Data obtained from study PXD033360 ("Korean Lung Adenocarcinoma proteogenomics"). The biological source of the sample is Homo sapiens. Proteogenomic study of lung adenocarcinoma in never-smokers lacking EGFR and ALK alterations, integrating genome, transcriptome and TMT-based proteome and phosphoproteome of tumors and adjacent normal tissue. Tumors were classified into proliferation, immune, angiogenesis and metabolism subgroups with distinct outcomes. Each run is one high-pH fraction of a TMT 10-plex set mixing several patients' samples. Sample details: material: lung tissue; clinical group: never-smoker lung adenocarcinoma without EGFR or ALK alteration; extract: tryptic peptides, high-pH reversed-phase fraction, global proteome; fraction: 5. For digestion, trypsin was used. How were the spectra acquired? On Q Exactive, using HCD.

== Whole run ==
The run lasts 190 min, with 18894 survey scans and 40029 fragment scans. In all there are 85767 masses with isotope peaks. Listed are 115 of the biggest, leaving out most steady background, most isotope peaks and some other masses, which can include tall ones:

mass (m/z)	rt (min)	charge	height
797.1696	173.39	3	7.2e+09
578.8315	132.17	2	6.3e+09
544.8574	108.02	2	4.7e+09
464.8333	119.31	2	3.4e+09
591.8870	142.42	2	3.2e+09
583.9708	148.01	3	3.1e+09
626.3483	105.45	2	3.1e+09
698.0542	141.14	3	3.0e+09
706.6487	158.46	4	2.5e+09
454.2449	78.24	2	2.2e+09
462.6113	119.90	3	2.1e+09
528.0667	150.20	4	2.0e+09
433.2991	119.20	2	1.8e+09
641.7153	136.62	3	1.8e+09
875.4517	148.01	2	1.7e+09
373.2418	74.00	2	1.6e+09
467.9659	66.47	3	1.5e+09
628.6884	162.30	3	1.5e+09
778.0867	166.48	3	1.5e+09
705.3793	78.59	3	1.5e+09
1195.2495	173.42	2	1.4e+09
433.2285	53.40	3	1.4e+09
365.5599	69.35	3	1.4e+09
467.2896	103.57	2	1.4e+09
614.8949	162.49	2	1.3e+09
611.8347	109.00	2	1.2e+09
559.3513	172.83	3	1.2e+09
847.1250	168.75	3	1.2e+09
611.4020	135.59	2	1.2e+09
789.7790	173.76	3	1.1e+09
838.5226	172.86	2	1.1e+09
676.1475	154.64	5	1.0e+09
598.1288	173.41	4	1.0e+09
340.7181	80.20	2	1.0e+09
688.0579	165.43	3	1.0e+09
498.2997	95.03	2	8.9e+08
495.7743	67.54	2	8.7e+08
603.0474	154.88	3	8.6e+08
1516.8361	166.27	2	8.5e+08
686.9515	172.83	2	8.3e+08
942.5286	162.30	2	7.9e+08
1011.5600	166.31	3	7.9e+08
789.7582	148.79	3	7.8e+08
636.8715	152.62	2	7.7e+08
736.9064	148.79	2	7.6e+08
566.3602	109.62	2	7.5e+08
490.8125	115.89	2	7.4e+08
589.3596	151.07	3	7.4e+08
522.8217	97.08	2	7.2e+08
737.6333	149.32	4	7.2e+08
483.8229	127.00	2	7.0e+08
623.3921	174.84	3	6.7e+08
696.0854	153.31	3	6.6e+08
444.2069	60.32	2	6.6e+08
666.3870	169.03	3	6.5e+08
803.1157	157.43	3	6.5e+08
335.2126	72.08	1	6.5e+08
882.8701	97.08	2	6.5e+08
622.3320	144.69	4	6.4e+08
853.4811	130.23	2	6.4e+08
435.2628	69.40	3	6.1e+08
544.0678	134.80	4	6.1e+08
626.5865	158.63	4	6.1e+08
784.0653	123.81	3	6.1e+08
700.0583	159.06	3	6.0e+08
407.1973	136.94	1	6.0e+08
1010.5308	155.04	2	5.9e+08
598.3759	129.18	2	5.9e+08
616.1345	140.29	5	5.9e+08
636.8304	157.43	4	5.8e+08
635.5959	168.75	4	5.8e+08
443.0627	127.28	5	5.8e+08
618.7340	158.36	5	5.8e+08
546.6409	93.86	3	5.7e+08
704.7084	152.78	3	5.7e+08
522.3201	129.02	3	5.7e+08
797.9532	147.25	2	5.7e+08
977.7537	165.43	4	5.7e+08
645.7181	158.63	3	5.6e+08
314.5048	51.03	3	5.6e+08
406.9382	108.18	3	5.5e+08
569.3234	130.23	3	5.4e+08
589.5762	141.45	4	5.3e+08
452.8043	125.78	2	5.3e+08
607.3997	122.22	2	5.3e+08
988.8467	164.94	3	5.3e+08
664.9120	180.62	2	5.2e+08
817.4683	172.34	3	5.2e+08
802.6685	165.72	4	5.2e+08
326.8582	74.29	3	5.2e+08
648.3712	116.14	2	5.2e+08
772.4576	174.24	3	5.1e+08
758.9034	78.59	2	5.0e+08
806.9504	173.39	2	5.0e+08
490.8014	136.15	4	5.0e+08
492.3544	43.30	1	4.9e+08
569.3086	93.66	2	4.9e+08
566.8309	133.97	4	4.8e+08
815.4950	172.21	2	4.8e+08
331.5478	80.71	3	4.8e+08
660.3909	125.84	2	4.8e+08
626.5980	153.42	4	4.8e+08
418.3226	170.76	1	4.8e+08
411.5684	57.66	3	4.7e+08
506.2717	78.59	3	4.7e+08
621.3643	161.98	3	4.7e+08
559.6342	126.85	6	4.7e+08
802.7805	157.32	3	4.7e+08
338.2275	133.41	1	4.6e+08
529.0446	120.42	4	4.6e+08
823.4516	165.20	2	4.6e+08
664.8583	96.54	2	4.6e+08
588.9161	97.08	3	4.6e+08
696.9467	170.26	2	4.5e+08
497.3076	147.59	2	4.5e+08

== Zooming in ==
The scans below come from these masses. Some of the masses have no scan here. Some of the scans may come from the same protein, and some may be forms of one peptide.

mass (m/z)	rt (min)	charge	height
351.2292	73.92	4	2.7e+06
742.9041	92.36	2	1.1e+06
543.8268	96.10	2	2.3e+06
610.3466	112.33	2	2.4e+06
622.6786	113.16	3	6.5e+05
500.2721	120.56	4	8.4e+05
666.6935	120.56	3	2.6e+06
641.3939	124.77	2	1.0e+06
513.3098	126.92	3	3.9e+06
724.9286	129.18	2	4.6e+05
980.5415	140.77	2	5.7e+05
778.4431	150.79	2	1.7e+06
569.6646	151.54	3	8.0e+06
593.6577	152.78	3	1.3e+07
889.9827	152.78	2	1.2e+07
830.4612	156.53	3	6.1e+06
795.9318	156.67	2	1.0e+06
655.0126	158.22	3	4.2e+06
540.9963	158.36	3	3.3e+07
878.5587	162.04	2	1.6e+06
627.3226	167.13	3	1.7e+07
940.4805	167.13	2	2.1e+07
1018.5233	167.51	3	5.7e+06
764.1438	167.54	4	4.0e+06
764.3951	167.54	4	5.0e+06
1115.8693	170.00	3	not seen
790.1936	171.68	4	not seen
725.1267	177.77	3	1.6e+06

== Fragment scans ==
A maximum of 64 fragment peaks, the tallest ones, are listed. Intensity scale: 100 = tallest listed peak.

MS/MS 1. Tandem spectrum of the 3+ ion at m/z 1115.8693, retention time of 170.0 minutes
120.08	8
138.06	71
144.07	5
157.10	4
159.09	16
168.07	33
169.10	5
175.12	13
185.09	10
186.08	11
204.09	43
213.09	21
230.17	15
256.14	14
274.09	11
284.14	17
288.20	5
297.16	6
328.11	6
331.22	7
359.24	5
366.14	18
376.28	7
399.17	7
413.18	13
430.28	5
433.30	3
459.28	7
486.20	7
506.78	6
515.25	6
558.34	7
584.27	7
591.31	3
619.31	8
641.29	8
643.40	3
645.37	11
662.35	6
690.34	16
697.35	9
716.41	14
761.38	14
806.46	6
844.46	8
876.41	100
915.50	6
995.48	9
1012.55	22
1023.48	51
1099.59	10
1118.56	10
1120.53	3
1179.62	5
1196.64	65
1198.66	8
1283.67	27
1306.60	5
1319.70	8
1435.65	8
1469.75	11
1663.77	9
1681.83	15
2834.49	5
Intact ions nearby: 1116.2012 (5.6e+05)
Fragment matches: nothing assigned
Suggested sequence: none found

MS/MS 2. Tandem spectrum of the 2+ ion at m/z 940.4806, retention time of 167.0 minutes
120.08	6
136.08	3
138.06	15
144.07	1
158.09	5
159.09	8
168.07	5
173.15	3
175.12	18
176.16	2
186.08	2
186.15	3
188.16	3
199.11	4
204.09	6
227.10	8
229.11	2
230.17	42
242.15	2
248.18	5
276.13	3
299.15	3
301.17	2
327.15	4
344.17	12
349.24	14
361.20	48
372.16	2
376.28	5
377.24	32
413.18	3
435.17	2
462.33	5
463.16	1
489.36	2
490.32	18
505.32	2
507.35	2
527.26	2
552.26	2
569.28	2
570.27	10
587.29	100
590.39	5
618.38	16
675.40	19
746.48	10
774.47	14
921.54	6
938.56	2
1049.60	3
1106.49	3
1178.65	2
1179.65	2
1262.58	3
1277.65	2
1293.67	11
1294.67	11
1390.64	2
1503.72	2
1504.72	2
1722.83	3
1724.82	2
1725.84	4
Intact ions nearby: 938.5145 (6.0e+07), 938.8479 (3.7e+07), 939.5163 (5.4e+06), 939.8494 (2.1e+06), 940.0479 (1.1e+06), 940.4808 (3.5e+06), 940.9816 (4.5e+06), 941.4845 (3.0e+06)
Fragment matches:
175.12 → y1+ +R
361.20 → y2+ +W
587.29 → y4+ +PE
1106.49 → y8+
1262.58 → y10+ +GV
1390.64 → y11+ +Q
1503.72 → y12+ +L
377.24 → b1+ +(+229.16)-F
490.32 → b2+ +L
618.38 → b3+ +Q
675.40 → b4+ +G
774.47 → b5+ +V
921.54 → b6+ +F
1049.60 → b7+ +Q
1178.65 → b8+ +E
1293.67 → b9+ +D
158.09 → y1-NH3+
344.17 → y2-NH3+
569.28 → y4-H2O+
570.27 → y4-NH3+
349.24 → a1+
462.33 → a2+
590.39 → a3+
746.48 → a5+
199.11 → internal PE-CO
227.10 → internal PE
242.15 → internal LQ
276.13 → internal FQ
413.18 → internal PEW
120.08 → immonium F
159.09 → immonium W
230.17 → tag ion
1179.65 → b8+ M+1
1294.67 → b9+ M+1
1504.72 → y12+ M+1
Suggested sequence: (+229.16)-FLQGVFQEDPEWR - very strong
Source protein: Endoplasmic reticulum aminopeptidase 2 (ERAP2, Q6P179)

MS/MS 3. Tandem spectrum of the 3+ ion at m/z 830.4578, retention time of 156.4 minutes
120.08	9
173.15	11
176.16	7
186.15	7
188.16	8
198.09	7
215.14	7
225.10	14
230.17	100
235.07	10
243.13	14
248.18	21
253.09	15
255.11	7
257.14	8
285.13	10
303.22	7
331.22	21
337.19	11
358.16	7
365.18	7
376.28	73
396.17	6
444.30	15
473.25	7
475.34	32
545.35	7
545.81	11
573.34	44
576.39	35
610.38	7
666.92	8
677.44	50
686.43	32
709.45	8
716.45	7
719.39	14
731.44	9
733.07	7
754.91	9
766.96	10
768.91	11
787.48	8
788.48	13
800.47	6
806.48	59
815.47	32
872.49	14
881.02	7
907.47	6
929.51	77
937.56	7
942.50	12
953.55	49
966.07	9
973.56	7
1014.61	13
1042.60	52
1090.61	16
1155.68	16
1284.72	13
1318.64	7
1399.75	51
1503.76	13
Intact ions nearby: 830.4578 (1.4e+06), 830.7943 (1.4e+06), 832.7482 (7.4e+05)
Fragment matches:
376.28 → y1+ +K(+229.16)
475.34 → y2+ +V
576.39 → y3+ +T
677.44 → y4+ +T
806.48 → y5+ +E
953.55 → y6+ +F
1090.61 → y7+ +H
545.81 → y7++
331.22 → b1+ +(+229.16)-T
444.30 → b2+ +I
573.34 → b3+ +E
686.43 → b4+ +L
815.47 → b5+ +E
872.49 → b6+ +G
929.51 → b7+ +G
1042.60 → b8+ +L
1155.68 → b9+ +L
1284.72 → b10+ +E
1399.75 → b11+ +D
768.91 → b12++ +H
788.48 → y5-H2O+
303.22 → a1+
545.35 → a3+
787.48 → a5+
1014.61 → a8+
215.14 → internal IE-CO
225.10 → internal DH-CO
243.13 → internal IE
253.09 → internal DH
257.14 → internal HF-CO
285.13 → internal HF
358.16 → internal LED
120.08 → immonium F
230.17 → tag ion
Suggested sequence: (+229.16)-TIELEGGLLEDHFETTVK(+229.16) - very strong
Source protein: Endoplasmic reticulum aminopeptidase 2 (ERAP2, Q6P179)

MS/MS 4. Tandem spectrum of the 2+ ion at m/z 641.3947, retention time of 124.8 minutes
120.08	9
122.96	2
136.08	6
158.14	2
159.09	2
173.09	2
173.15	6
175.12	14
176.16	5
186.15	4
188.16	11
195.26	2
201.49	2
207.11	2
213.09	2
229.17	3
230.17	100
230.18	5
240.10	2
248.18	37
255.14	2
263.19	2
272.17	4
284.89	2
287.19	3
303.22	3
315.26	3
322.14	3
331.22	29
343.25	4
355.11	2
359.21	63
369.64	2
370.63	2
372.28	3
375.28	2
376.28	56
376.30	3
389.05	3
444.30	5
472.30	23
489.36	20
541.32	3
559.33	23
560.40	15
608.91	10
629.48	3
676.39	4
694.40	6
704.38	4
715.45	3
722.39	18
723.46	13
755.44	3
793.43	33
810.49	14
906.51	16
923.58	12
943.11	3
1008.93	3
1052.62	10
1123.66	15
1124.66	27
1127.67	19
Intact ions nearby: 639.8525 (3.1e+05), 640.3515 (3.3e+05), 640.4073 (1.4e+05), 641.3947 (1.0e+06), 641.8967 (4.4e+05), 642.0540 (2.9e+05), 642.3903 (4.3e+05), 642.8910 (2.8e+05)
Fragment matches:
376.28 → y1+ +K(+229.16)
489.36 → y2+ +I
560.40 → y3+ +A
723.46 → y4+ +Y
810.49 → y5+ +S
923.58 → y6+ +I
359.21 → b1+ +(+229.16)-E
472.30 → b2+ +I
559.33 → b3+ +S
722.39 → b4+ +Y
793.43 → b5+ +A
906.51 → b6+ +I
541.32 → b3-H2O+
704.38 → b4-H2O+
331.22 → a1+
444.30 → a2+
694.40 → a4+
322.14 → internal SYA
136.08 → immonium Y
230.17 → tag ion
Suggested sequence: (+229.16)-EISYAIK(+229.16) - very strong
Source protein: Dynamin-2 (DNM2, P50570) (or a close relative)

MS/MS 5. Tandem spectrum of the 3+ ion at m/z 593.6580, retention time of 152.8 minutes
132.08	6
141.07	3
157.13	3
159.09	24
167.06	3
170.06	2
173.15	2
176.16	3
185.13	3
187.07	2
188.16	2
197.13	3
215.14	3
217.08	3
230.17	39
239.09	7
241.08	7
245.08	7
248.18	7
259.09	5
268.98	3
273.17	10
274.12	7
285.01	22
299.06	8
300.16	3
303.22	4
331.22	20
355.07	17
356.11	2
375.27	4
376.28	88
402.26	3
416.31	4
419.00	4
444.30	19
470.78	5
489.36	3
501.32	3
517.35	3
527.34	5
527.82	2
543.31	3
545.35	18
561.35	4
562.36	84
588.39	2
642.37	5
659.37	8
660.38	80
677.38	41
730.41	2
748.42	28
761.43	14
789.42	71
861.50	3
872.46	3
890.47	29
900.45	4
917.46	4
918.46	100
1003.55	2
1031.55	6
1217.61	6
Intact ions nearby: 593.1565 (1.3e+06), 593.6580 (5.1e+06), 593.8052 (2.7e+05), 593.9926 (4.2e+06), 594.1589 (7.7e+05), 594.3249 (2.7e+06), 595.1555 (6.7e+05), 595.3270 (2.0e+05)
Fragment matches:
376.28 → y1+ +K(+229.16)
562.36 → y2+ +W
677.38 → y3+ +D
748.42 → y4+ +A
861.50 → y5+ +L
331.22 → b1+ +(+229.16)-T
444.30 → b2+ +L
545.35 → b3+ +T
660.38 → b4+ +D
789.42 → b5+ +E
918.46 → b6+ +E
1031.55 → b7+ +L
1217.61 → b9+ +AD
273.17 → y2-NH3++
659.37 → y3-H2O+
730.41 → y4-H2O+
527.34 → b3-H2O+
642.37 → b4-H2O+
900.45 → b6-H2O+
303.22 → a1+
416.31 → a2+
517.35 → a3+
761.43 → a5+
890.47 → a6+
1003.55 → a7+
157.13 → internal LA-CO
185.13 → internal LA
187.07 → internal AD
197.13 → internal LT-H2O
215.14 → internal LT
217.08 → internal TD
241.08 → internal EE-H2O
245.08 → internal DE
259.09 → internal EE
300.16 → internal LAD
159.09 → immonium W
230.17 → tag ion
Suggested sequence: (+229.16)-TLTDEELADWK(+229.16) - very strong
Source protein: Signal transducer and activator of transcription 3 (STAT3, P40763)

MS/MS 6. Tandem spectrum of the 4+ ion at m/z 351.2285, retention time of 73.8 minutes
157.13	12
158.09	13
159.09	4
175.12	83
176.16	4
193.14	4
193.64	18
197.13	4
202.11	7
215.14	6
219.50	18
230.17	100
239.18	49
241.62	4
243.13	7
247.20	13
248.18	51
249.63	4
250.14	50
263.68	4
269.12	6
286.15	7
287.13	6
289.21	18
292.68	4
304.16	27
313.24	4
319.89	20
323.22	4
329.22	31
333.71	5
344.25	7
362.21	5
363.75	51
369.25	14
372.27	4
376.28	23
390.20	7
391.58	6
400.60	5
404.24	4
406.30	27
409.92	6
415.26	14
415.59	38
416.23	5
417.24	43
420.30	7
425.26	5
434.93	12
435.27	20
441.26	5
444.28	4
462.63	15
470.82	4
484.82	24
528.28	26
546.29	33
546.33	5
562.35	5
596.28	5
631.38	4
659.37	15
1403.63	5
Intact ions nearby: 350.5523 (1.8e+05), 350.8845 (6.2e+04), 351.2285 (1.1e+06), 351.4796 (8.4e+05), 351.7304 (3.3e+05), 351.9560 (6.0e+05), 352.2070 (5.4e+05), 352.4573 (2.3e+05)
Fragment matches:
175.12 → y1+ +R
304.16 → y2+ +E
417.24 → y3+ +I
546.29 → y4+ +E
659.37 → y5+ +I
193.64 → b1++ +(+229.16)-R
372.27 → b2++ +K(+229.16)
329.22 → b4+++ +IE
158.09 → y1-NH3+
286.15 → y2-H2O+
287.13 → y2-NH3+
528.28 → y4-H2O+
363.75 → b2-NH3++
420.30 → b3-NH3++
484.82 → b4-NH3++
230.17 → tag ion
Suggested sequence: (+229.16)-RK(+229.16)IEIER - strong or (+229.16)-RK(+229.16)LELER - very weak
Mass alone cannot separate the I and L versions.
Source protein: Unconventional myosin-Ie (MYO1E, Q12965) (or a close relative)

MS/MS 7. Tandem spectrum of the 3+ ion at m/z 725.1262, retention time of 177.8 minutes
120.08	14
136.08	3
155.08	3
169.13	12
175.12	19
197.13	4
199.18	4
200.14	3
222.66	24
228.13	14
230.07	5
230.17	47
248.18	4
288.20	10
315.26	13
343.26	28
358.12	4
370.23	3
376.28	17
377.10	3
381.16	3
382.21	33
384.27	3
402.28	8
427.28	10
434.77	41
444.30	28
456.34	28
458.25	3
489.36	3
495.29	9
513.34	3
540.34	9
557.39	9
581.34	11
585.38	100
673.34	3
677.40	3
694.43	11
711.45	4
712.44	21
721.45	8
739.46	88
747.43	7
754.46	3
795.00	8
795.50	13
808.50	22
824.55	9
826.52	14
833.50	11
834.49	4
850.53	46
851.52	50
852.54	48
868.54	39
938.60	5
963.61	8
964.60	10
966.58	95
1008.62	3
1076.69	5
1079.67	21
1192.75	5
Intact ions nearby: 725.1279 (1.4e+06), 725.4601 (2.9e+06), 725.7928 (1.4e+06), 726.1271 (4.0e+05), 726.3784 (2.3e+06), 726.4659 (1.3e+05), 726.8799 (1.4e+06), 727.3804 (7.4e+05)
Fragment matches:
175.12 → y1+ +R
288.20 → y2+ +I
444.30 → y3+ +R
222.66 → y3++
868.54 → y7+
434.77 → y7++
795.00 → y14++
343.26 → b1+ +(+229.16)-I
456.34 → b2+ +L
585.38 → b3+ +E
739.46 → b5+ +PG
852.54 → b6+ +L
966.58 → b7+ +N
1079.67 → b8+ +I
1192.75 → b9+ +L
427.28 → y3-NH3+
754.46 → y6-NH3+
850.53 → y7-H2O+
851.52 → y7-NH3+
963.61 → y8-H2O+
964.60 → y8-NH3+
1076.69 → y9-H2O+
721.45 → b5-H2O+
315.26 → a1+
557.39 → a3+
824.55 → a6+
155.08 → internal PG
169.13 → internal PV-CO
197.13 → internal PV
200.14 → internal LN-CO
228.13 → internal LN
382.21 → internal PGLN
495.29 → internal PGLNI
581.34 → internal PVLDR
694.43 → internal PVLDRI
230.17 → tag ion
795.50 → y14++ M+1
Suggested sequence: (+229.16)-ILEPGLNILIPVLDRIR - very strong
Source protein: Stomatin-like protein 2, mitochondrial (STOML2, Q9UJZ1)

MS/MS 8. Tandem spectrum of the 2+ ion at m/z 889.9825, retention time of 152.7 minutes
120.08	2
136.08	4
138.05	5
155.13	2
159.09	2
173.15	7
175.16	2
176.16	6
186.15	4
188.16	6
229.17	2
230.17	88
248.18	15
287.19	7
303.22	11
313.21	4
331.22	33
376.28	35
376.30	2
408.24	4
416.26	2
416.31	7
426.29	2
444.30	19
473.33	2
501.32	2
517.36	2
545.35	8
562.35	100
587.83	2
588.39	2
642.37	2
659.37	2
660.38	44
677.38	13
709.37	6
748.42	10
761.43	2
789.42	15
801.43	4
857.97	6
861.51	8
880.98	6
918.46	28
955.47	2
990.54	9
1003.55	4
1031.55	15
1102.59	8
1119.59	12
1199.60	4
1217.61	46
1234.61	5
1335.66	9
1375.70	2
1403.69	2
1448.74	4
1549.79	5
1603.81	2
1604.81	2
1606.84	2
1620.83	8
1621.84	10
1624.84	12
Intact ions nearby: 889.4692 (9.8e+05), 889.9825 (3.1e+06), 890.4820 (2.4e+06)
Same neutral mass as scan 5, in a different charge state and at about the same time. The peaks in common include that scan's b6+, b7+, b9+, y1+, y2+, y3+, y4+ and y5+.
Fragment matches:
376.28 → y1+ +K(+229.16)
562.35 → y2+ +W
677.38 → y3+ +D
748.42 → y4+ +A
861.51 → y5+ +L
990.54 → y6+ +E
1119.59 → y7+ +E
1234.61 → y8+ +D
1335.66 → y9+ +T
1448.74 → y10+ +L
331.22 → b1+ +(+229.16)-T
444.30 → b2+ +L
545.35 → b3+ +T
660.38 → b4+ +D
789.42 → b5+ +E
918.46 → b6+ +E
1031.55 → b7+ +L
1102.59 → b8+ +A
1217.61 → b9+ +D
1403.69 → b10+ +W
659.37 → y3-H2O+
426.29 → b2-H2O+
642.37 → b4-H2O+
1199.60 → b9-H2O+
303.22 → a1+
416.31 → a2+
517.36 → a3+
761.43 → a5+
1003.55 → a7+
1375.70 → a10+
880.98 → parent-H2O++
159.09 → immonium W
230.17 → tag ion
Suggested sequence: (+229.16)-TLTDEELADWK(+229.16) - very strong
Source protein: Signal transducer and activator of transcription 3 (STAT3, P40763)

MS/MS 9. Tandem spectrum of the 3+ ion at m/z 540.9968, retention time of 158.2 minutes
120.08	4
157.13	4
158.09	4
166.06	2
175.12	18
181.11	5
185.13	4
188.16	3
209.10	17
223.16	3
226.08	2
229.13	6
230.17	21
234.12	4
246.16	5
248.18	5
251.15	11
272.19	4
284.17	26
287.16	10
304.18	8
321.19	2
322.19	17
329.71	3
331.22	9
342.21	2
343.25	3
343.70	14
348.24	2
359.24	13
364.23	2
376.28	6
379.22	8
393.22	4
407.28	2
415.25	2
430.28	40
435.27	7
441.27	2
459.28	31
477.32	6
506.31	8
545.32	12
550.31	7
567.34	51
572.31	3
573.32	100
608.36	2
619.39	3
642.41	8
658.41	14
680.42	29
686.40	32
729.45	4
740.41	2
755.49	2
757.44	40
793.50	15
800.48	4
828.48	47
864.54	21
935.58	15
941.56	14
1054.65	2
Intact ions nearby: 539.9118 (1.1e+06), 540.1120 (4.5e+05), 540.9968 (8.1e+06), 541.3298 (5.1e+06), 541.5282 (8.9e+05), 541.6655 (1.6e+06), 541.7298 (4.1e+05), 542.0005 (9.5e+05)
Fragment matches:
175.12 → y1+ +R
246.16 → y2+ +A
359.24 → y3+ +I
430.28 → y4+ +A
567.34 → y5+ +H
284.17 → y5++
680.42 → y6+ +L
793.50 → y7+ +L
864.54 → y8+ +A
935.58 → y9+ +A
331.22 → b1+ +(+229.16)-T
459.28 → b2+ +Q
573.32 → b3+ +N
686.40 → b4+ +L
757.44 → b5+ +A
828.48 → b6+ +A
941.56 → b7+ +L
1054.65 → b8+ +L
158.09 → y1-NH3+
229.13 → y2-NH3+
342.21 → y3-NH3+
550.31 → y5-NH3+
441.27 → b2-H2O+
740.41 → b5-NH3+
545.32 → a3+
658.41 → a4+
729.45 → a5+
800.48 → a6+
157.13 → internal LA-CO
181.11 → internal HA-CO
185.13 → internal LA
209.10 → internal HA
223.16 → internal LH-CO
251.15 → internal LH
322.19 → internal LHA
364.23 → internal LLH
393.22 → internal HAIA
435.27 → internal ALLH
230.17 → tag ion
Suggested sequence: (+229.16)-TQNLAALLHAIAR - very strong
Source protein: Endoplasmic reticulum aminopeptidase 2 (ERAP2, Q6P179)

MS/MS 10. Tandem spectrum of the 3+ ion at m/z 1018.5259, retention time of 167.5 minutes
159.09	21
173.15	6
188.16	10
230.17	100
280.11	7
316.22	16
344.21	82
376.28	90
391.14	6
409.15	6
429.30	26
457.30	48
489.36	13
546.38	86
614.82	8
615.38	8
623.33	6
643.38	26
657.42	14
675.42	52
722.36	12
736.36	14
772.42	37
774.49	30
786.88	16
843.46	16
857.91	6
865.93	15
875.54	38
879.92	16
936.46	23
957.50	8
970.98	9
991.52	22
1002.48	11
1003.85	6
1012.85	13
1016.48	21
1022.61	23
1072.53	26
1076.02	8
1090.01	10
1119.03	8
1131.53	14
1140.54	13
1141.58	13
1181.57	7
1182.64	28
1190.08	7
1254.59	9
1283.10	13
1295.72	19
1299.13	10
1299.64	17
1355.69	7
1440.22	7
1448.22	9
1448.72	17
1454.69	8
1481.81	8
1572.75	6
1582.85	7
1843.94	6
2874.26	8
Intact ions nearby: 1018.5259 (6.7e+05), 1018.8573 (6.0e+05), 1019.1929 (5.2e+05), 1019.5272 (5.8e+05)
Fragment matches:
376.28 → y1+ +K(+229.16)
489.36 → y2+ +I
546.38 → y3+ +G
675.42 → y4+ +E
774.49 → y5+ +V
875.54 → y6+ +T
1022.61 → y7+ +F
1182.64 → y8+ +C(+57.02)
1295.72 → y9+ +L
1481.81 → y10+ +W
1582.85 → y11+ +T
991.52 → y14++ +RNE
1141.58 → y17++ +AND
1299.13 → y19++ +WE
1355.69 → y20++ +L
344.21 → b1+ +(+229.16)-N
457.30 → b2+ +L
643.38 → b3+ +W
772.42 → b4+ +E
843.46 → b5+ +A
957.50 → b6+ +N
1072.53 → b7+ +D
614.82 → b8++ +R
736.36 → b10++ +NE
1572.75 → b11+ +T
786.88 → b11++
879.92 → b12++ +W
936.46 → b13++ +L
1016.48 → b14++ +C(+57.02)
1090.01 → b15++ +F
1140.54 → b16++ +T
1190.08 → b17++ +V
1254.59 → b18++ +E
1283.10 → b19++ +G
657.42 → y4-H2O+
1454.69 → b10-NH3+
1131.53 → b16-H2O++
1181.57 → b17-NH3++
316.22 → a1+
429.30 → a2+
615.38 → a3+
1012.85 → parent-NH3+++
391.14 → internal C(+57.02)FT-H2O
409.15 → internal C(+57.02)FT
159.09 → immonium W
230.17 → tag ion
1299.64 → y19++ M+1
Suggested sequence: (+229.16)-NLWEANDRNETWLC(+57.02)FTVEGIK(+229.16) - very strong
Source protein: DNA dC->dU-editing enzyme APOBEC-3C (APOBEC3C, Q9NRW3)

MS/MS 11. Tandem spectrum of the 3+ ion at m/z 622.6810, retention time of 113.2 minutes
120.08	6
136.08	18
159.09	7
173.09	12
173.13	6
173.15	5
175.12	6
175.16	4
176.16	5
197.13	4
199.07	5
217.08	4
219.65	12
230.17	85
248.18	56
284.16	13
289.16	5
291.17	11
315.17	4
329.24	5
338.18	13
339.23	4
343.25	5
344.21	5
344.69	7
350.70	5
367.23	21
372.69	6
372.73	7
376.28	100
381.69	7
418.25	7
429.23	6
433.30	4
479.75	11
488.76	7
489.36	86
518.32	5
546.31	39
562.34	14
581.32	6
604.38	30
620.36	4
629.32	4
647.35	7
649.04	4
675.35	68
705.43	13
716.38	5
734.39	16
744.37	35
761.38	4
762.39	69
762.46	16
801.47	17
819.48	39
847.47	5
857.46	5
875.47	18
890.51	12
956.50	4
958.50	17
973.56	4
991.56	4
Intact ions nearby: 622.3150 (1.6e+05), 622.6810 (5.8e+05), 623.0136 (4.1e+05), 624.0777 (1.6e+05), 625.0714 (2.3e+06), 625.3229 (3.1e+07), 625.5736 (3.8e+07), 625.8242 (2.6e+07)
Fragment matches:
376.28 → y1+ +K(+229.16)
489.36 → y2+ +L
604.38 → y3+ +D
705.43 → y4+ +T
762.46 → y5+ +G
819.48 → y6+ +G
890.51 → y7+ +A
991.56 → y8+ +T
418.25 → b2+ +(+229.16)-ST
546.31 → b3+ +Q
675.35 → b4+ +E
762.39 → b5+ +S
875.47 → b6+ +L
344.21 → y4-H2O++
372.73 → y5-H2O++
801.47 → y6-H2O+
973.56 → y8-H2O+
716.38 → y12-NH3++
744.37 → b5-H2O+
857.46 → b6-H2O+
958.50 → b7-H2O+
518.32 → a3+
647.35 → a4+
734.39 → a5+
847.47 → a6+
173.09 → internal TA
199.07 → internal ES-H2O
217.08 → internal ES
230.17 → tag ion
Suggested sequence: (+229.16)-STQESLTAGGTDLK(+229.16) - very strong
Source protein: Leucine-rich repeat-containing protein 41 (LRRC41, Q15345)

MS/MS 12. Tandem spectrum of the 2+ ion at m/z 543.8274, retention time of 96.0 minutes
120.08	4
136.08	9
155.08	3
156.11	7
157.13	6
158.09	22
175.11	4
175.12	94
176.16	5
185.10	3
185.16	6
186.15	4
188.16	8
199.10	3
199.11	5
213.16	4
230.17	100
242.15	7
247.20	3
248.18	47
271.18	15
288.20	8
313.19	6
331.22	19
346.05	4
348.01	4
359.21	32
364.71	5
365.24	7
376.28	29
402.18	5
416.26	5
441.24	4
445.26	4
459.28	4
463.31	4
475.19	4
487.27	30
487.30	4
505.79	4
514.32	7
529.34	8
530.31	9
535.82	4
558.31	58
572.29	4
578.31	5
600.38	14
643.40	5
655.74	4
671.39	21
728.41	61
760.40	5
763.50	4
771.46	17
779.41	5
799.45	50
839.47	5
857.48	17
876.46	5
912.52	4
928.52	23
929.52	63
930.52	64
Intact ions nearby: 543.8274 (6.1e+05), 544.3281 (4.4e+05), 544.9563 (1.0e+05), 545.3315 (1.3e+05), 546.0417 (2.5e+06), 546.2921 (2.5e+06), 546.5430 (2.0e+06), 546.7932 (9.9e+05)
Fragment matches:
175.12 → y1+ +R
288.20 → y2+ +I
416.26 → y4+ +GA
529.34 → y5+ +I
600.38 → y6+ +A
359.21 → b1+ +(+229.16)-E
487.27 → b2+ +Q
558.31 → b3+ +A
671.39 → b4+ +I
728.41 → b5+ +G
799.45 → b6+ +A
158.09 → y1-NH3+
271.18 → y2-NH3+
331.22 → a1+
459.28 → a2+
530.31 → a3+
643.40 → a4+
771.46 → a6+
242.15 → internal AIG
313.19 → internal QAI
230.17 → tag ion
Suggested sequence: (+229.16)-EQAIGAIR - very strong
Source protein: UPF0488 protein C8orf33 (C8orf33, Q9H7E9)

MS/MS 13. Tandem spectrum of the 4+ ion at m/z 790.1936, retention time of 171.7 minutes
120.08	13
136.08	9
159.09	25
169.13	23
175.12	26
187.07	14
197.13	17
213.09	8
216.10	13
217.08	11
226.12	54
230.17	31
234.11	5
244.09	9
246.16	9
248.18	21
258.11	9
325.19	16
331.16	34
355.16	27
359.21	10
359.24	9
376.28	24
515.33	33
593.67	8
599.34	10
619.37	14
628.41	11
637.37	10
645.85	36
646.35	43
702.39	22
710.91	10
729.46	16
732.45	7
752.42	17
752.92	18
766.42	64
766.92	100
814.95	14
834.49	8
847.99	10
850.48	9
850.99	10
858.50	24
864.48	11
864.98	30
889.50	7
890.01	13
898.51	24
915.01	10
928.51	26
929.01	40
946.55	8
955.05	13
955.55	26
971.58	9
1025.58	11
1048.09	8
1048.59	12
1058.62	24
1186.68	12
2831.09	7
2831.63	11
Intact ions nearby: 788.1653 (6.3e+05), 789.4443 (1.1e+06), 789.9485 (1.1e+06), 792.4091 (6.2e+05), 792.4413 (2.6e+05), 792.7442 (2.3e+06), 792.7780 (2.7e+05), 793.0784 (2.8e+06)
Fragment matches:
175.12 → y1+ +R
246.16 → y2+ +A
359.24 → y3+ +L
515.33 → y5+ +GV
628.41 → y6+ +L
729.46 → y7+ +T
858.50 → y8+ +E
971.58 → y9+ +L
1058.62 → y10+ +S
1186.68 → y11+ +Q
359.21 → b1+ +(+229.16)-E
619.37 → b3+ +FL
732.45 → b4+ +L
645.85 → b9++
702.39 → b10++ +L
766.42 → b11++ +Q
814.95 → b12++ +P
864.48 → b13++ +V
325.19 → internal QPV
120.08 → immonium F
230.17 → tag ion
646.35 → b9++ M+1
766.92 → b11++ M+1
864.98 → b13++ M+1
Suggested sequence: (+229.16)-EFLLTGREDLQPVQ(+0.98)IQSLETLGVLAR with an M+2 precursor - weak or (+229.16)-EFLLTGREDLQPVQIQSLETLGVLAR with an M+3 precursor - very weak
The 1 Da shift has two readings: isotope or deamidation.
Source protein: Importin-4 (IPO4, Q8TEX9)

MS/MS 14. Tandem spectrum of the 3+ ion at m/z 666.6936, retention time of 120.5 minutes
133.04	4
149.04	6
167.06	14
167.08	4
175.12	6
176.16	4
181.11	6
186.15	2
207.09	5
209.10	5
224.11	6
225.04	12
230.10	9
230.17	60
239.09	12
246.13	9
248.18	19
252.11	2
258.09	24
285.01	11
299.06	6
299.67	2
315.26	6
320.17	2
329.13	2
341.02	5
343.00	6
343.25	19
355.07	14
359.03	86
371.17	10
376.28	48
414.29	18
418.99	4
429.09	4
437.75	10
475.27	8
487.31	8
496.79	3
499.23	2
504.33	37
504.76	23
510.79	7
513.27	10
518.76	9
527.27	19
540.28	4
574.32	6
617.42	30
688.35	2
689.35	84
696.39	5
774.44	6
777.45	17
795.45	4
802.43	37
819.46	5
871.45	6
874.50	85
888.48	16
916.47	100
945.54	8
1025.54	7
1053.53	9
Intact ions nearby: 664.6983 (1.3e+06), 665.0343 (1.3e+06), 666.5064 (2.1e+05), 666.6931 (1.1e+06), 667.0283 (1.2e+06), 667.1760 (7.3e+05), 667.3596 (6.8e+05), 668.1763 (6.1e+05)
Fragment matches:
376.28 → y1+ +K(+229.16)
504.33 → y2+ +Q
617.42 → y3+ +I
777.45 → y4+ +C(+57.02)
874.50 → y5+ +P
437.75 → y5++
945.54 → y6+ +A
343.25 → b1+ +(+229.16)-L
414.29 → b2+ +A
574.32 → b3+ +C(+57.02)
689.35 → b4+ +D
802.43 → b5+ +L
916.47 → b6+ +N
1053.53 → b7+ +H
527.27 → b7++
487.31 → y2-NH3+
518.76 → b7-NH3++
315.26 → a1+
774.44 → a5+
888.48 → a6+
1025.54 → a7+
181.11 → internal HA-CO
209.10 → internal HA
224.11 → internal NH-CO
230.10 → internal PC(+57.02)-CO
252.11 → internal NH
258.09 → internal PC(+57.02)
329.13 → internal APC(+57.02)
371.17 → internal PC(+57.02)I
499.23 → internal PC(+57.02)IQ
133.04 → immonium C(cam)
230.17 → tag ion
Suggested sequence: (+229.16)-LAC(+57.02)DLNHAPC(+57.02)IQK(+229.16) - very strong
Source protein: Endoplasmic reticulum aminopeptidase 2 (ERAP2, Q6P179)

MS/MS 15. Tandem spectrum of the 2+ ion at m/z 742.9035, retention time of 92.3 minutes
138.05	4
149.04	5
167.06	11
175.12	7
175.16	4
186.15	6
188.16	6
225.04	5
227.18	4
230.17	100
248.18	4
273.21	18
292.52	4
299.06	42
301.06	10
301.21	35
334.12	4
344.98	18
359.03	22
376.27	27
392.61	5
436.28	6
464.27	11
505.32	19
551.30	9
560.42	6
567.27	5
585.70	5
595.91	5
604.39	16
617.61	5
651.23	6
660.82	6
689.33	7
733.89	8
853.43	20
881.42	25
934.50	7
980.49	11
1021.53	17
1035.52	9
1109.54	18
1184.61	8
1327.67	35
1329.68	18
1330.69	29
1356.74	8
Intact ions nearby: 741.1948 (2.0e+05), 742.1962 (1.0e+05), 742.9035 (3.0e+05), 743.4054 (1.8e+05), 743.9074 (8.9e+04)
Fragment matches:
376.27 → y1+ +K(+229.16)
505.32 → y2+ +E
604.39 → y3+ +V
934.50 → y6+ +SNE
1021.53 → y7+ +S
1184.61 → y8+ +Y
301.21 → b1+ +(+229.16)-A
464.27 → b2+ +Y
551.30 → b3+ +S
881.42 → b6+ +SNE
980.49 → b7+ +V
1109.54 → b8+ +E
273.21 → a1+
436.28 → a2+
853.43 → a6+
733.89 → parent-H2O++
230.17 → tag ion
Suggested sequence: (+229.16)-AYSSNEVEK(+229.16) - very strong
Source protein: Anaphase-promoting complex subunit 1 (ANAPC1, Q9H1A4)

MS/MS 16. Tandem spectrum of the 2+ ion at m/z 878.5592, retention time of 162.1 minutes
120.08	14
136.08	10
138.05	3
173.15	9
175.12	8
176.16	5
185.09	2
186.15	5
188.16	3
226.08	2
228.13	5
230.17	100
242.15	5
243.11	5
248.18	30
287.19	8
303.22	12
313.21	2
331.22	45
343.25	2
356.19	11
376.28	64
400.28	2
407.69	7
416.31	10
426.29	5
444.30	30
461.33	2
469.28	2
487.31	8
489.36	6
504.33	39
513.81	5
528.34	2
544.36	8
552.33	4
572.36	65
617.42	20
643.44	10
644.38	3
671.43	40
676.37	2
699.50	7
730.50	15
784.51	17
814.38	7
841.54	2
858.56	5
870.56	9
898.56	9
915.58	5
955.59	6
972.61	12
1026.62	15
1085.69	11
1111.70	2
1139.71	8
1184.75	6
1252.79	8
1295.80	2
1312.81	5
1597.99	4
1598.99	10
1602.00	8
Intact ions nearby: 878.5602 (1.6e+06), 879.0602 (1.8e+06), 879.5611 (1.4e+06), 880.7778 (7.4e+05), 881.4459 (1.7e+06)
Fragment matches:
376.28 → y1+ +K(+229.16)
504.33 → y2+ +Q
617.42 → y3+ +I
730.50 → y4+ +L
858.56 → y5+ +Q
972.61 → y6+ +N
1085.69 → y7+ +L
1184.75 → y8+ +V
1312.81 → y9+ +Q
331.22 → b1+ +(+229.16)-T
444.30 → b2+ +I
572.36 → b3+ +Q
671.43 → b4+ +V
784.51 → b5+ +L
898.56 → b6+ +N
1026.62 → b7+ +Q
1139.71 → b8+ +L
1252.79 → b9+ +I
487.31 → y2-NH3+
841.54 → y5-NH3+
955.59 → y6-NH3+
1295.80 → y9-NH3+
426.29 → b2-H2O+
303.22 → a1+
416.31 → a2+
544.36 → a3+
643.44 → a4+
1111.70 → a8+
228.13 → internal QV
242.15 → internal IQ
243.11 → internal NQ
356.19 → internal LNQ
469.28 → internal LNQL
230.17 → tag ion
Suggested sequence: (+229.16)-TIQVLNQLIQK(+229.16) - very strong
Source protein: Vacuolar protein sorting-associated protein 35 (VPS35, Q96QK1)

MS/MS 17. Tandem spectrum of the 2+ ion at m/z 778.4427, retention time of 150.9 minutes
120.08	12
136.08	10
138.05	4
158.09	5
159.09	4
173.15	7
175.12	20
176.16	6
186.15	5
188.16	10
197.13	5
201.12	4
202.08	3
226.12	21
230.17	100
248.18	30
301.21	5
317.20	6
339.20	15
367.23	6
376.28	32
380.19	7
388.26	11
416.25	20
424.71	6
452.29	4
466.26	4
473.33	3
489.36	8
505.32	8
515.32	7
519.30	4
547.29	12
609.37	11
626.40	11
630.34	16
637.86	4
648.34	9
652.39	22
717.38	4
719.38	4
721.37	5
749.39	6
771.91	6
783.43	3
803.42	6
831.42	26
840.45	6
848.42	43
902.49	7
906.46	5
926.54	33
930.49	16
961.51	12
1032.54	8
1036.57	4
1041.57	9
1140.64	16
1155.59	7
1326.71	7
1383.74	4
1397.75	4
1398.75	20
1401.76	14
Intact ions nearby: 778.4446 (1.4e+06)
Fragment matches:
175.12 → y1+ +R
626.40 → y5+
926.54 → y8+ +SNV
1041.57 → y9+ +D
1140.64 → y10+ +V
416.25 → b1+ +(+229.16)-W
515.32 → b2+ +V
630.34 → b3+ +D
717.38 → b4+ +S
831.42 → b5+ +N
930.49 → b6+ +V
1155.59 → b8+ +PQ
158.09 → y1-NH3+
609.37 → y5-NH3+
388.26 → a1+
803.42 → a5+
902.49 → a6+
339.20 → internal PQI
452.29 → internal PQII
159.09 → immonium W
230.17 → tag ion
Suggested sequence: (+229.16)-WVDSNVPQIIR - very strong
Source protein: Anaphase-promoting complex subunit 1 (ANAPC1, Q9H1A4)

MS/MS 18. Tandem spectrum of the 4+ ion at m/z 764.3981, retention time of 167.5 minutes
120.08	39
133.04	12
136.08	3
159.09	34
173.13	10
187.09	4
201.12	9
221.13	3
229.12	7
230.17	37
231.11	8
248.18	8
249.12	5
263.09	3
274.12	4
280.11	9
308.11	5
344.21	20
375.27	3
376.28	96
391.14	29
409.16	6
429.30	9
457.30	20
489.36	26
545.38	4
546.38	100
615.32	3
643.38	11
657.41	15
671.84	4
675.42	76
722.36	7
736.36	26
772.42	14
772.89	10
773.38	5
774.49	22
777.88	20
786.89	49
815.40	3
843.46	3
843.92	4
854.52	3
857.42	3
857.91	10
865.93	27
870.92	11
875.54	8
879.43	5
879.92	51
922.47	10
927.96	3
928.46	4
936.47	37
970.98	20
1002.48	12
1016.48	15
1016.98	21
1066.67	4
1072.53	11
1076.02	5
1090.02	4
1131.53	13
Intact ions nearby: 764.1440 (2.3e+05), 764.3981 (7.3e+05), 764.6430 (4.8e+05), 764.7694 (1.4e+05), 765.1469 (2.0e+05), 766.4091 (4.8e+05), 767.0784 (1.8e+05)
Fragment matches:
376.28 → y1+ +K(+229.16)
489.36 → y2+ +I
546.38 → y3+ +G
675.42 → y4+ +E
774.49 → y5+ +V
875.54 → y6+ +T
344.21 → b1+ +(+229.16)-N
457.30 → b2+ +L
643.38 → b3+ +W
772.42 → b4+ +E
843.46 → b5+ +A
1072.53 → b7+ +ND
671.84 → b9++ +RN
736.36 → b10++ +E
786.89 → b11++ +T
879.92 → b12++ +W
936.47 → b13++ +L
1016.48 → b14++ +C(+57.02)
1090.02 → b15++ +F
657.41 → y4-H2O+
777.88 → b11-H2O++
870.92 → b12-H2O++
927.96 → b13-NH3++
1131.53 → b16-H2O++
429.30 → a2+
173.13 → internal TV-CO
201.12 → internal TV
221.13 → internal FT-CO
229.12 → internal VE
231.11 → internal FT-H2O
249.12 → internal FT
274.12 → internal LC(+57.02)
280.11 → internal C(+57.02)F-CO
308.11 → internal C(+57.02)F
391.14 → internal C(+57.02)FT-H2O
409.16 → internal C(+57.02)FT
120.08 → immonium F
133.04 → immonium C(cam)
159.09 → immonium W
230.17 → tag ion
928.46 → b13-NH3++ M+1
1016.98 → b14++ M+1
Suggested sequence: (+229.16)-NLWEANDRNETWLC(+57.02)FTVEGIK(+229.16) with an M+1 precursor - very strong
Source protein: DNA dC->dU-editing enzyme APOBEC-3C (APOBEC3C, Q9NRW3)

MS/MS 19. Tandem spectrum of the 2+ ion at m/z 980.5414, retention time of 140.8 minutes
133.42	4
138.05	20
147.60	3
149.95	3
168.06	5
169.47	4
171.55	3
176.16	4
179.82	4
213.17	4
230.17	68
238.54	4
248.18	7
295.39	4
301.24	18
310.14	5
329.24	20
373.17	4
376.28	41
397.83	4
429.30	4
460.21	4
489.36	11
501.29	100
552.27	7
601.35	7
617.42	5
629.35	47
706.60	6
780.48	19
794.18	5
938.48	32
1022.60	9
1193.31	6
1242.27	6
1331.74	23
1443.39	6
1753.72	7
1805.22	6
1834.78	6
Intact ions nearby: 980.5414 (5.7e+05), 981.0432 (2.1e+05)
Fragment matches:
376.28 → y1+ +K(+229.16)
489.36 → y2+ +I
617.42 → y3+ +Q
780.48 → y4+ +Y
1022.60 → y6+ +IE
1331.74 → y9+ +PPD
329.24 → b1+ +(+229.16)-V
501.29 → b3+ +GD
629.35 → b4+ +Q
938.48 → b7+ +PPD
301.24 → a1+
601.35 → a4+
310.14 → internal PPD
552.27 → internal PPDIE
230.17 → tag ion
Suggested sequence: (+229.16)-VGDQPPDIEYQIK(+229.16) - very strong
Source protein: Dynamin-2 (DNM2, P50570)

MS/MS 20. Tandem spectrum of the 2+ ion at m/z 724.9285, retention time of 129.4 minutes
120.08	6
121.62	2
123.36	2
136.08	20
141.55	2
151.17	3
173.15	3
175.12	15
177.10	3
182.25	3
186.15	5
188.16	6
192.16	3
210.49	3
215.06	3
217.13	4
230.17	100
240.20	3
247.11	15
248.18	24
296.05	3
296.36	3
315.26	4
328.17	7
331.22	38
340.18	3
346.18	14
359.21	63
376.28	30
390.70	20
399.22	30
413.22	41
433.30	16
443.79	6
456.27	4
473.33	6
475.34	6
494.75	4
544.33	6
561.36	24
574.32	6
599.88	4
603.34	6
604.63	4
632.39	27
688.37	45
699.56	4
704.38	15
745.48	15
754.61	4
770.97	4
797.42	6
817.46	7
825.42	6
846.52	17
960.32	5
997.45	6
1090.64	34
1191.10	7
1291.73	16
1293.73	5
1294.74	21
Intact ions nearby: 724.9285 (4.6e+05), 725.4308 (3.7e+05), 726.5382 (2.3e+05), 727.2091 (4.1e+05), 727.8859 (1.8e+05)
Fragment matches:
376.28 → y1+ +K(+229.16)
433.30 → y2+ +G
561.36 → y3+ +Q
632.39 → y4+ +A
745.48 → y5+ +I
846.52 → y6+ +T
1090.64 → y8+ +PF
359.21 → b1+ +(+229.16)-E
456.27 → b2+ +P
603.34 → b3+ +F
704.38 → b4+ +T
817.46 → b5+ +I
544.33 → y3-NH3+
331.22 → a1+
328.17 → internal PFT-H2O
346.18 → internal PFT
120.08 → immonium F
230.17 → tag ion
Suggested sequence: (+229.16)-EPFTIAQGK(+229.16) - very strong
Source protein: Protein DEK (DEK, P35659)

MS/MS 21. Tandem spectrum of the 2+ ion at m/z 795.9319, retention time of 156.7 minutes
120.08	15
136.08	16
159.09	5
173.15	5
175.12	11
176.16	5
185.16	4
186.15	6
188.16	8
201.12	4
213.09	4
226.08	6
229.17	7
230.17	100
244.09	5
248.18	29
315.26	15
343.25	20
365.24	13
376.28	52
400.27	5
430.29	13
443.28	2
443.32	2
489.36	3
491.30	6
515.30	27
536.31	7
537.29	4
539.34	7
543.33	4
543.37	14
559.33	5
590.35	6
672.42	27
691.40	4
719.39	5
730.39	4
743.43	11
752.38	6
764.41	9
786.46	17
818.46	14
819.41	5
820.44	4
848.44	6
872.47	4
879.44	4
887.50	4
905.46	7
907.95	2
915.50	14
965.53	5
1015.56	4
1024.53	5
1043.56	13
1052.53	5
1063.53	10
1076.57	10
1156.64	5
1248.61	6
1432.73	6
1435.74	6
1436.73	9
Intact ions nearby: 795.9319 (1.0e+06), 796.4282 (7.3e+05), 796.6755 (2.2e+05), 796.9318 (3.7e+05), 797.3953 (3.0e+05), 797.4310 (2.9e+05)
Fragment matches:
376.28 → y1+ +K(+229.16)
539.34 → y2+ +Y
743.43 → y4+ +GF
872.47 → y5+ +E
1076.57 → y7+ +GF
1248.61 → y9+ +GD
343.25 → b1+ +(+229.16)-L
400.27 → b2+ +G
515.30 → b3+ +D
719.39 → b5+ +GF
848.44 → b6+ +E
905.46 → b7+ +G
1052.53 → b8+ +F
315.26 → a1+
691.40 → a5+
820.44 → a6+
1024.53 → a8+
120.08 → immonium F
136.08 → immonium Y
230.17 → tag ion
Suggested sequence: (+229.16)-LGDGFEGFYK(+229.16) - very strong
Source protein: Endoplasmic reticulum aminopeptidase 2 (ERAP2, Q6P179)

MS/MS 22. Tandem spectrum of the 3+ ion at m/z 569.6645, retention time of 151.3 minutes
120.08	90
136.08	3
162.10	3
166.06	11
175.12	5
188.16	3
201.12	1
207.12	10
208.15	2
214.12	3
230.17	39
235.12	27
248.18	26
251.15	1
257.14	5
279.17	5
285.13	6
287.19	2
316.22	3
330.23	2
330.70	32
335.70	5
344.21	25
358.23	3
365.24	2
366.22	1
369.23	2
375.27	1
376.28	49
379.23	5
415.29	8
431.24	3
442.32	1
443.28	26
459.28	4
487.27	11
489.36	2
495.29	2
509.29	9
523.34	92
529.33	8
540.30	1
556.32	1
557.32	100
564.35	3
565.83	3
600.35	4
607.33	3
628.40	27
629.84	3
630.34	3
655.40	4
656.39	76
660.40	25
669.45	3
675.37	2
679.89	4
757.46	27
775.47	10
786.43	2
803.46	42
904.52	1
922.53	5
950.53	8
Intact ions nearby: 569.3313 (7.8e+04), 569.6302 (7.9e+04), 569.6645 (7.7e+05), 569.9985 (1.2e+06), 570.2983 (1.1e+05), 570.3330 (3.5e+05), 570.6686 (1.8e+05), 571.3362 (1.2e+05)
Fragment matches:
376.28 → y1+ +K(+229.16)
523.34 → y2+ +F
660.40 → y3+ +H
330.70 → y3++
757.46 → y4+ +P
379.23 → y4++
904.52 → y5+ +F
344.21 → b1+ +(+229.16)-N
443.28 → b2+ +V
557.32 → b3+ +N
656.39 → b4+ +V
803.46 → b5+ +F
950.53 → b6+ +F
540.30 → b3-NH3+
786.43 → b5-NH3+
316.22 → a1+
415.29 → a2+
529.33 → a3+
628.40 → a4+
775.47 → a5+
922.53 → a6+
207.12 → internal PH-CO
214.12 → internal VN
235.12 → internal PH
257.14 → internal HF-CO
285.13 → internal HF
120.08 → immonium F
230.17 → tag ion
Suggested sequence: (+229.16)-NVNVFFPHFK(+229.16) - very strong
Source protein: Ubiquitin-conjugating enzyme E2 variant 3 (UEVLD, Q8IX04)

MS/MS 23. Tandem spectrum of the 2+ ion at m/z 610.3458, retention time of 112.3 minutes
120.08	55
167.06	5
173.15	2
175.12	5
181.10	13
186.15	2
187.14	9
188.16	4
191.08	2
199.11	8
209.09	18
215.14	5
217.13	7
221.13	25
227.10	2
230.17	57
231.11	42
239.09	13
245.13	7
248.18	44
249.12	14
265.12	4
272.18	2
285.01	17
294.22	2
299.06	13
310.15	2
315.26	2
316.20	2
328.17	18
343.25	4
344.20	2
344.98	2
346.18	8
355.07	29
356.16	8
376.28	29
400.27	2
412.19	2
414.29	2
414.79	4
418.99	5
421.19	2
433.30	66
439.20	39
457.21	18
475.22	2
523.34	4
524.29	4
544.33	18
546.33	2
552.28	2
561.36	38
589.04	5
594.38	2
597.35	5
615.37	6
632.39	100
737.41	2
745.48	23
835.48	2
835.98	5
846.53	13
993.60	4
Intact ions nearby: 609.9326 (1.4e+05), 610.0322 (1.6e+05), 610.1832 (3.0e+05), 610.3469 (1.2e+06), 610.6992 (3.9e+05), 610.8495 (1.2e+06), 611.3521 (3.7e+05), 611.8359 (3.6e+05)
Compared with scan 20, the neutral mass is about 229.17 Da lighter. Shared peaks include that scan's y1+, y2+, y3+, y4+, y5+ and y6+. Moved by the same mass: that scan's b2+ to 227.10, b4+ to 475.22.
Fragment matches:
376.28 → y1+ +K(+229.16)
433.30 → y2+ +G
561.36 → y3+ +Q
632.39 → y4+ +A
745.48 → y5+ +I
846.53 → y6+ +T
993.60 → y7+ +F
227.10 → b2+ +EP
475.22 → b4+ +FT
544.33 → y3-NH3+
615.37 → y4-NH3+
209.09 → b2-H2O+
356.16 → b3-H2O+
457.21 → b4-H2O+
199.11 → a2+
346.18 → a3+
187.14 → internal TI-CO
215.14 → internal TI
217.13 → internal PF-CO
221.13 → internal FT-CO
231.11 → internal FT-H2O
245.13 → internal PF
249.12 → internal FT
120.08 → immonium F
230.17 → tag ion
Suggested sequence: EPFTIAQGK(+229.16) - very strong
Source protein: Protein DEK (DEK, P35659)

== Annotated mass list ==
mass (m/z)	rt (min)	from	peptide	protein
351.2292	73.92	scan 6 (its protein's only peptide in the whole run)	(+229.16)-RK(+229.16)IEIER	MYO1E (or a close relative) (rests on one peptide)
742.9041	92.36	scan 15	(+229.16)-AYSSNEVEK(+229.16)	ANAPC1
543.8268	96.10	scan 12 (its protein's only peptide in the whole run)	(+229.16)-EQAIGAIR	C8orf33 (rests on one peptide)
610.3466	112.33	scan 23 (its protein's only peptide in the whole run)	EPFTIAQGK(+229.16)	DEK (rests on one peptide)
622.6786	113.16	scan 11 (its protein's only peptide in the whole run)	(+229.16)-STQESLTAGGTDLK(+229.16)	LRRC41 (rests on one peptide)
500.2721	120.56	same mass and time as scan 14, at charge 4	(+229.16)-LAC(+57.02)DLNHAPC(+57.02)IQK(+229.16)	ERAP2
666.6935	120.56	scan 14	(+229.16)-LAC(+57.02)DLNHAPC(+57.02)IQK(+229.16)	ERAP2
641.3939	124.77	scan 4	(+229.16)-EISYAIK(+229.16)	DNM2 (or a close relative)
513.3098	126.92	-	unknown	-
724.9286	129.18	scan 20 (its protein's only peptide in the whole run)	(+229.16)-EPFTIAQGK(+229.16)	DEK (rests on one peptide)
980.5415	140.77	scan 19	(+229.16)-VGDQPPDIEYQIK(+229.16)	DNM2
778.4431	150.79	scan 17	(+229.16)-WVDSNVPQIIR	ANAPC1
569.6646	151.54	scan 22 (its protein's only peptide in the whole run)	(+229.16)-NVNVFFPHFK(+229.16)	UEVLD (rests on one peptide)
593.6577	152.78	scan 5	(+229.16)-TLTDEELADWK(+229.16)	STAT3
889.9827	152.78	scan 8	(+229.16)-TLTDEELADWK(+229.16)	STAT3
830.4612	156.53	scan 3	(+229.16)-TIELEGGLLEDHFETTVK(+229.16)	ERAP2
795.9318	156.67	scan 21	(+229.16)-LGDGFEGFYK(+229.16)	ERAP2
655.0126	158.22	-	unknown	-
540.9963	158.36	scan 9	(+229.16)-TQNLAALLHAIAR	ERAP2
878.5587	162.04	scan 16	(+229.16)-TIQVLNQLIQK(+229.16)	VPS35
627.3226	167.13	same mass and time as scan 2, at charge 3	(+229.16)-FLQGVFQEDPEWR	ERAP2
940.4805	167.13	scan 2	(+229.16)-FLQGVFQEDPEWR	ERAP2
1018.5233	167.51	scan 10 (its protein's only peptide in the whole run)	(+229.16)-NLWEANDRNETWLC(+57.02)FTVEGIK(+229.16)	APOBEC3C (rests on one peptide)
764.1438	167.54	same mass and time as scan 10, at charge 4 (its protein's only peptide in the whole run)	(+229.16)-NLWEANDRNETWLC(+57.02)FTVEGIK(+229.16)	APOBEC3C (rests on one peptide)
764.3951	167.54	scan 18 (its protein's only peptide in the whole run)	(+229.16)-NLWEANDRNETWLC(+57.02)FTVEGIK(+229.16) with an M+1 precursor	APOBEC3C (rests on one peptide)
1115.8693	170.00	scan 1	unknown	-
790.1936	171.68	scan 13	(+229.16)-EFLLTGREDLQPVQ(+0.98)IQSLETLGVLAR with an M+2 precursor (uncertain)	IPO4
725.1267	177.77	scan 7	(+229.16)-ILEPGLNILIPVLDRIR	STOML2

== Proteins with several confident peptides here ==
- Scans 2, 3, 9, 14 and 21: 5 peptides of Endoplasmic reticulum aminopeptidase 2 (ERAP2, Q6P179). These scans cover residues 172-181, 241-258, 566-578, 757-769 and 852-864 of its 960 residues.
- Scans 4 and 19: 2 peptides of Dynamin-2 (DNM2, P50570). These scans cover residues 145-157 and 387-393 of its 870 residues. 1 of the peptides could also come from a close relative.
- Scans 15 and 17: 2 peptides of Anaphase-promoting complex subunit 1 (ANAPC1, Q9H1A4). These scans cover residues 141-149 and 1425-1435 of its 1944 residues.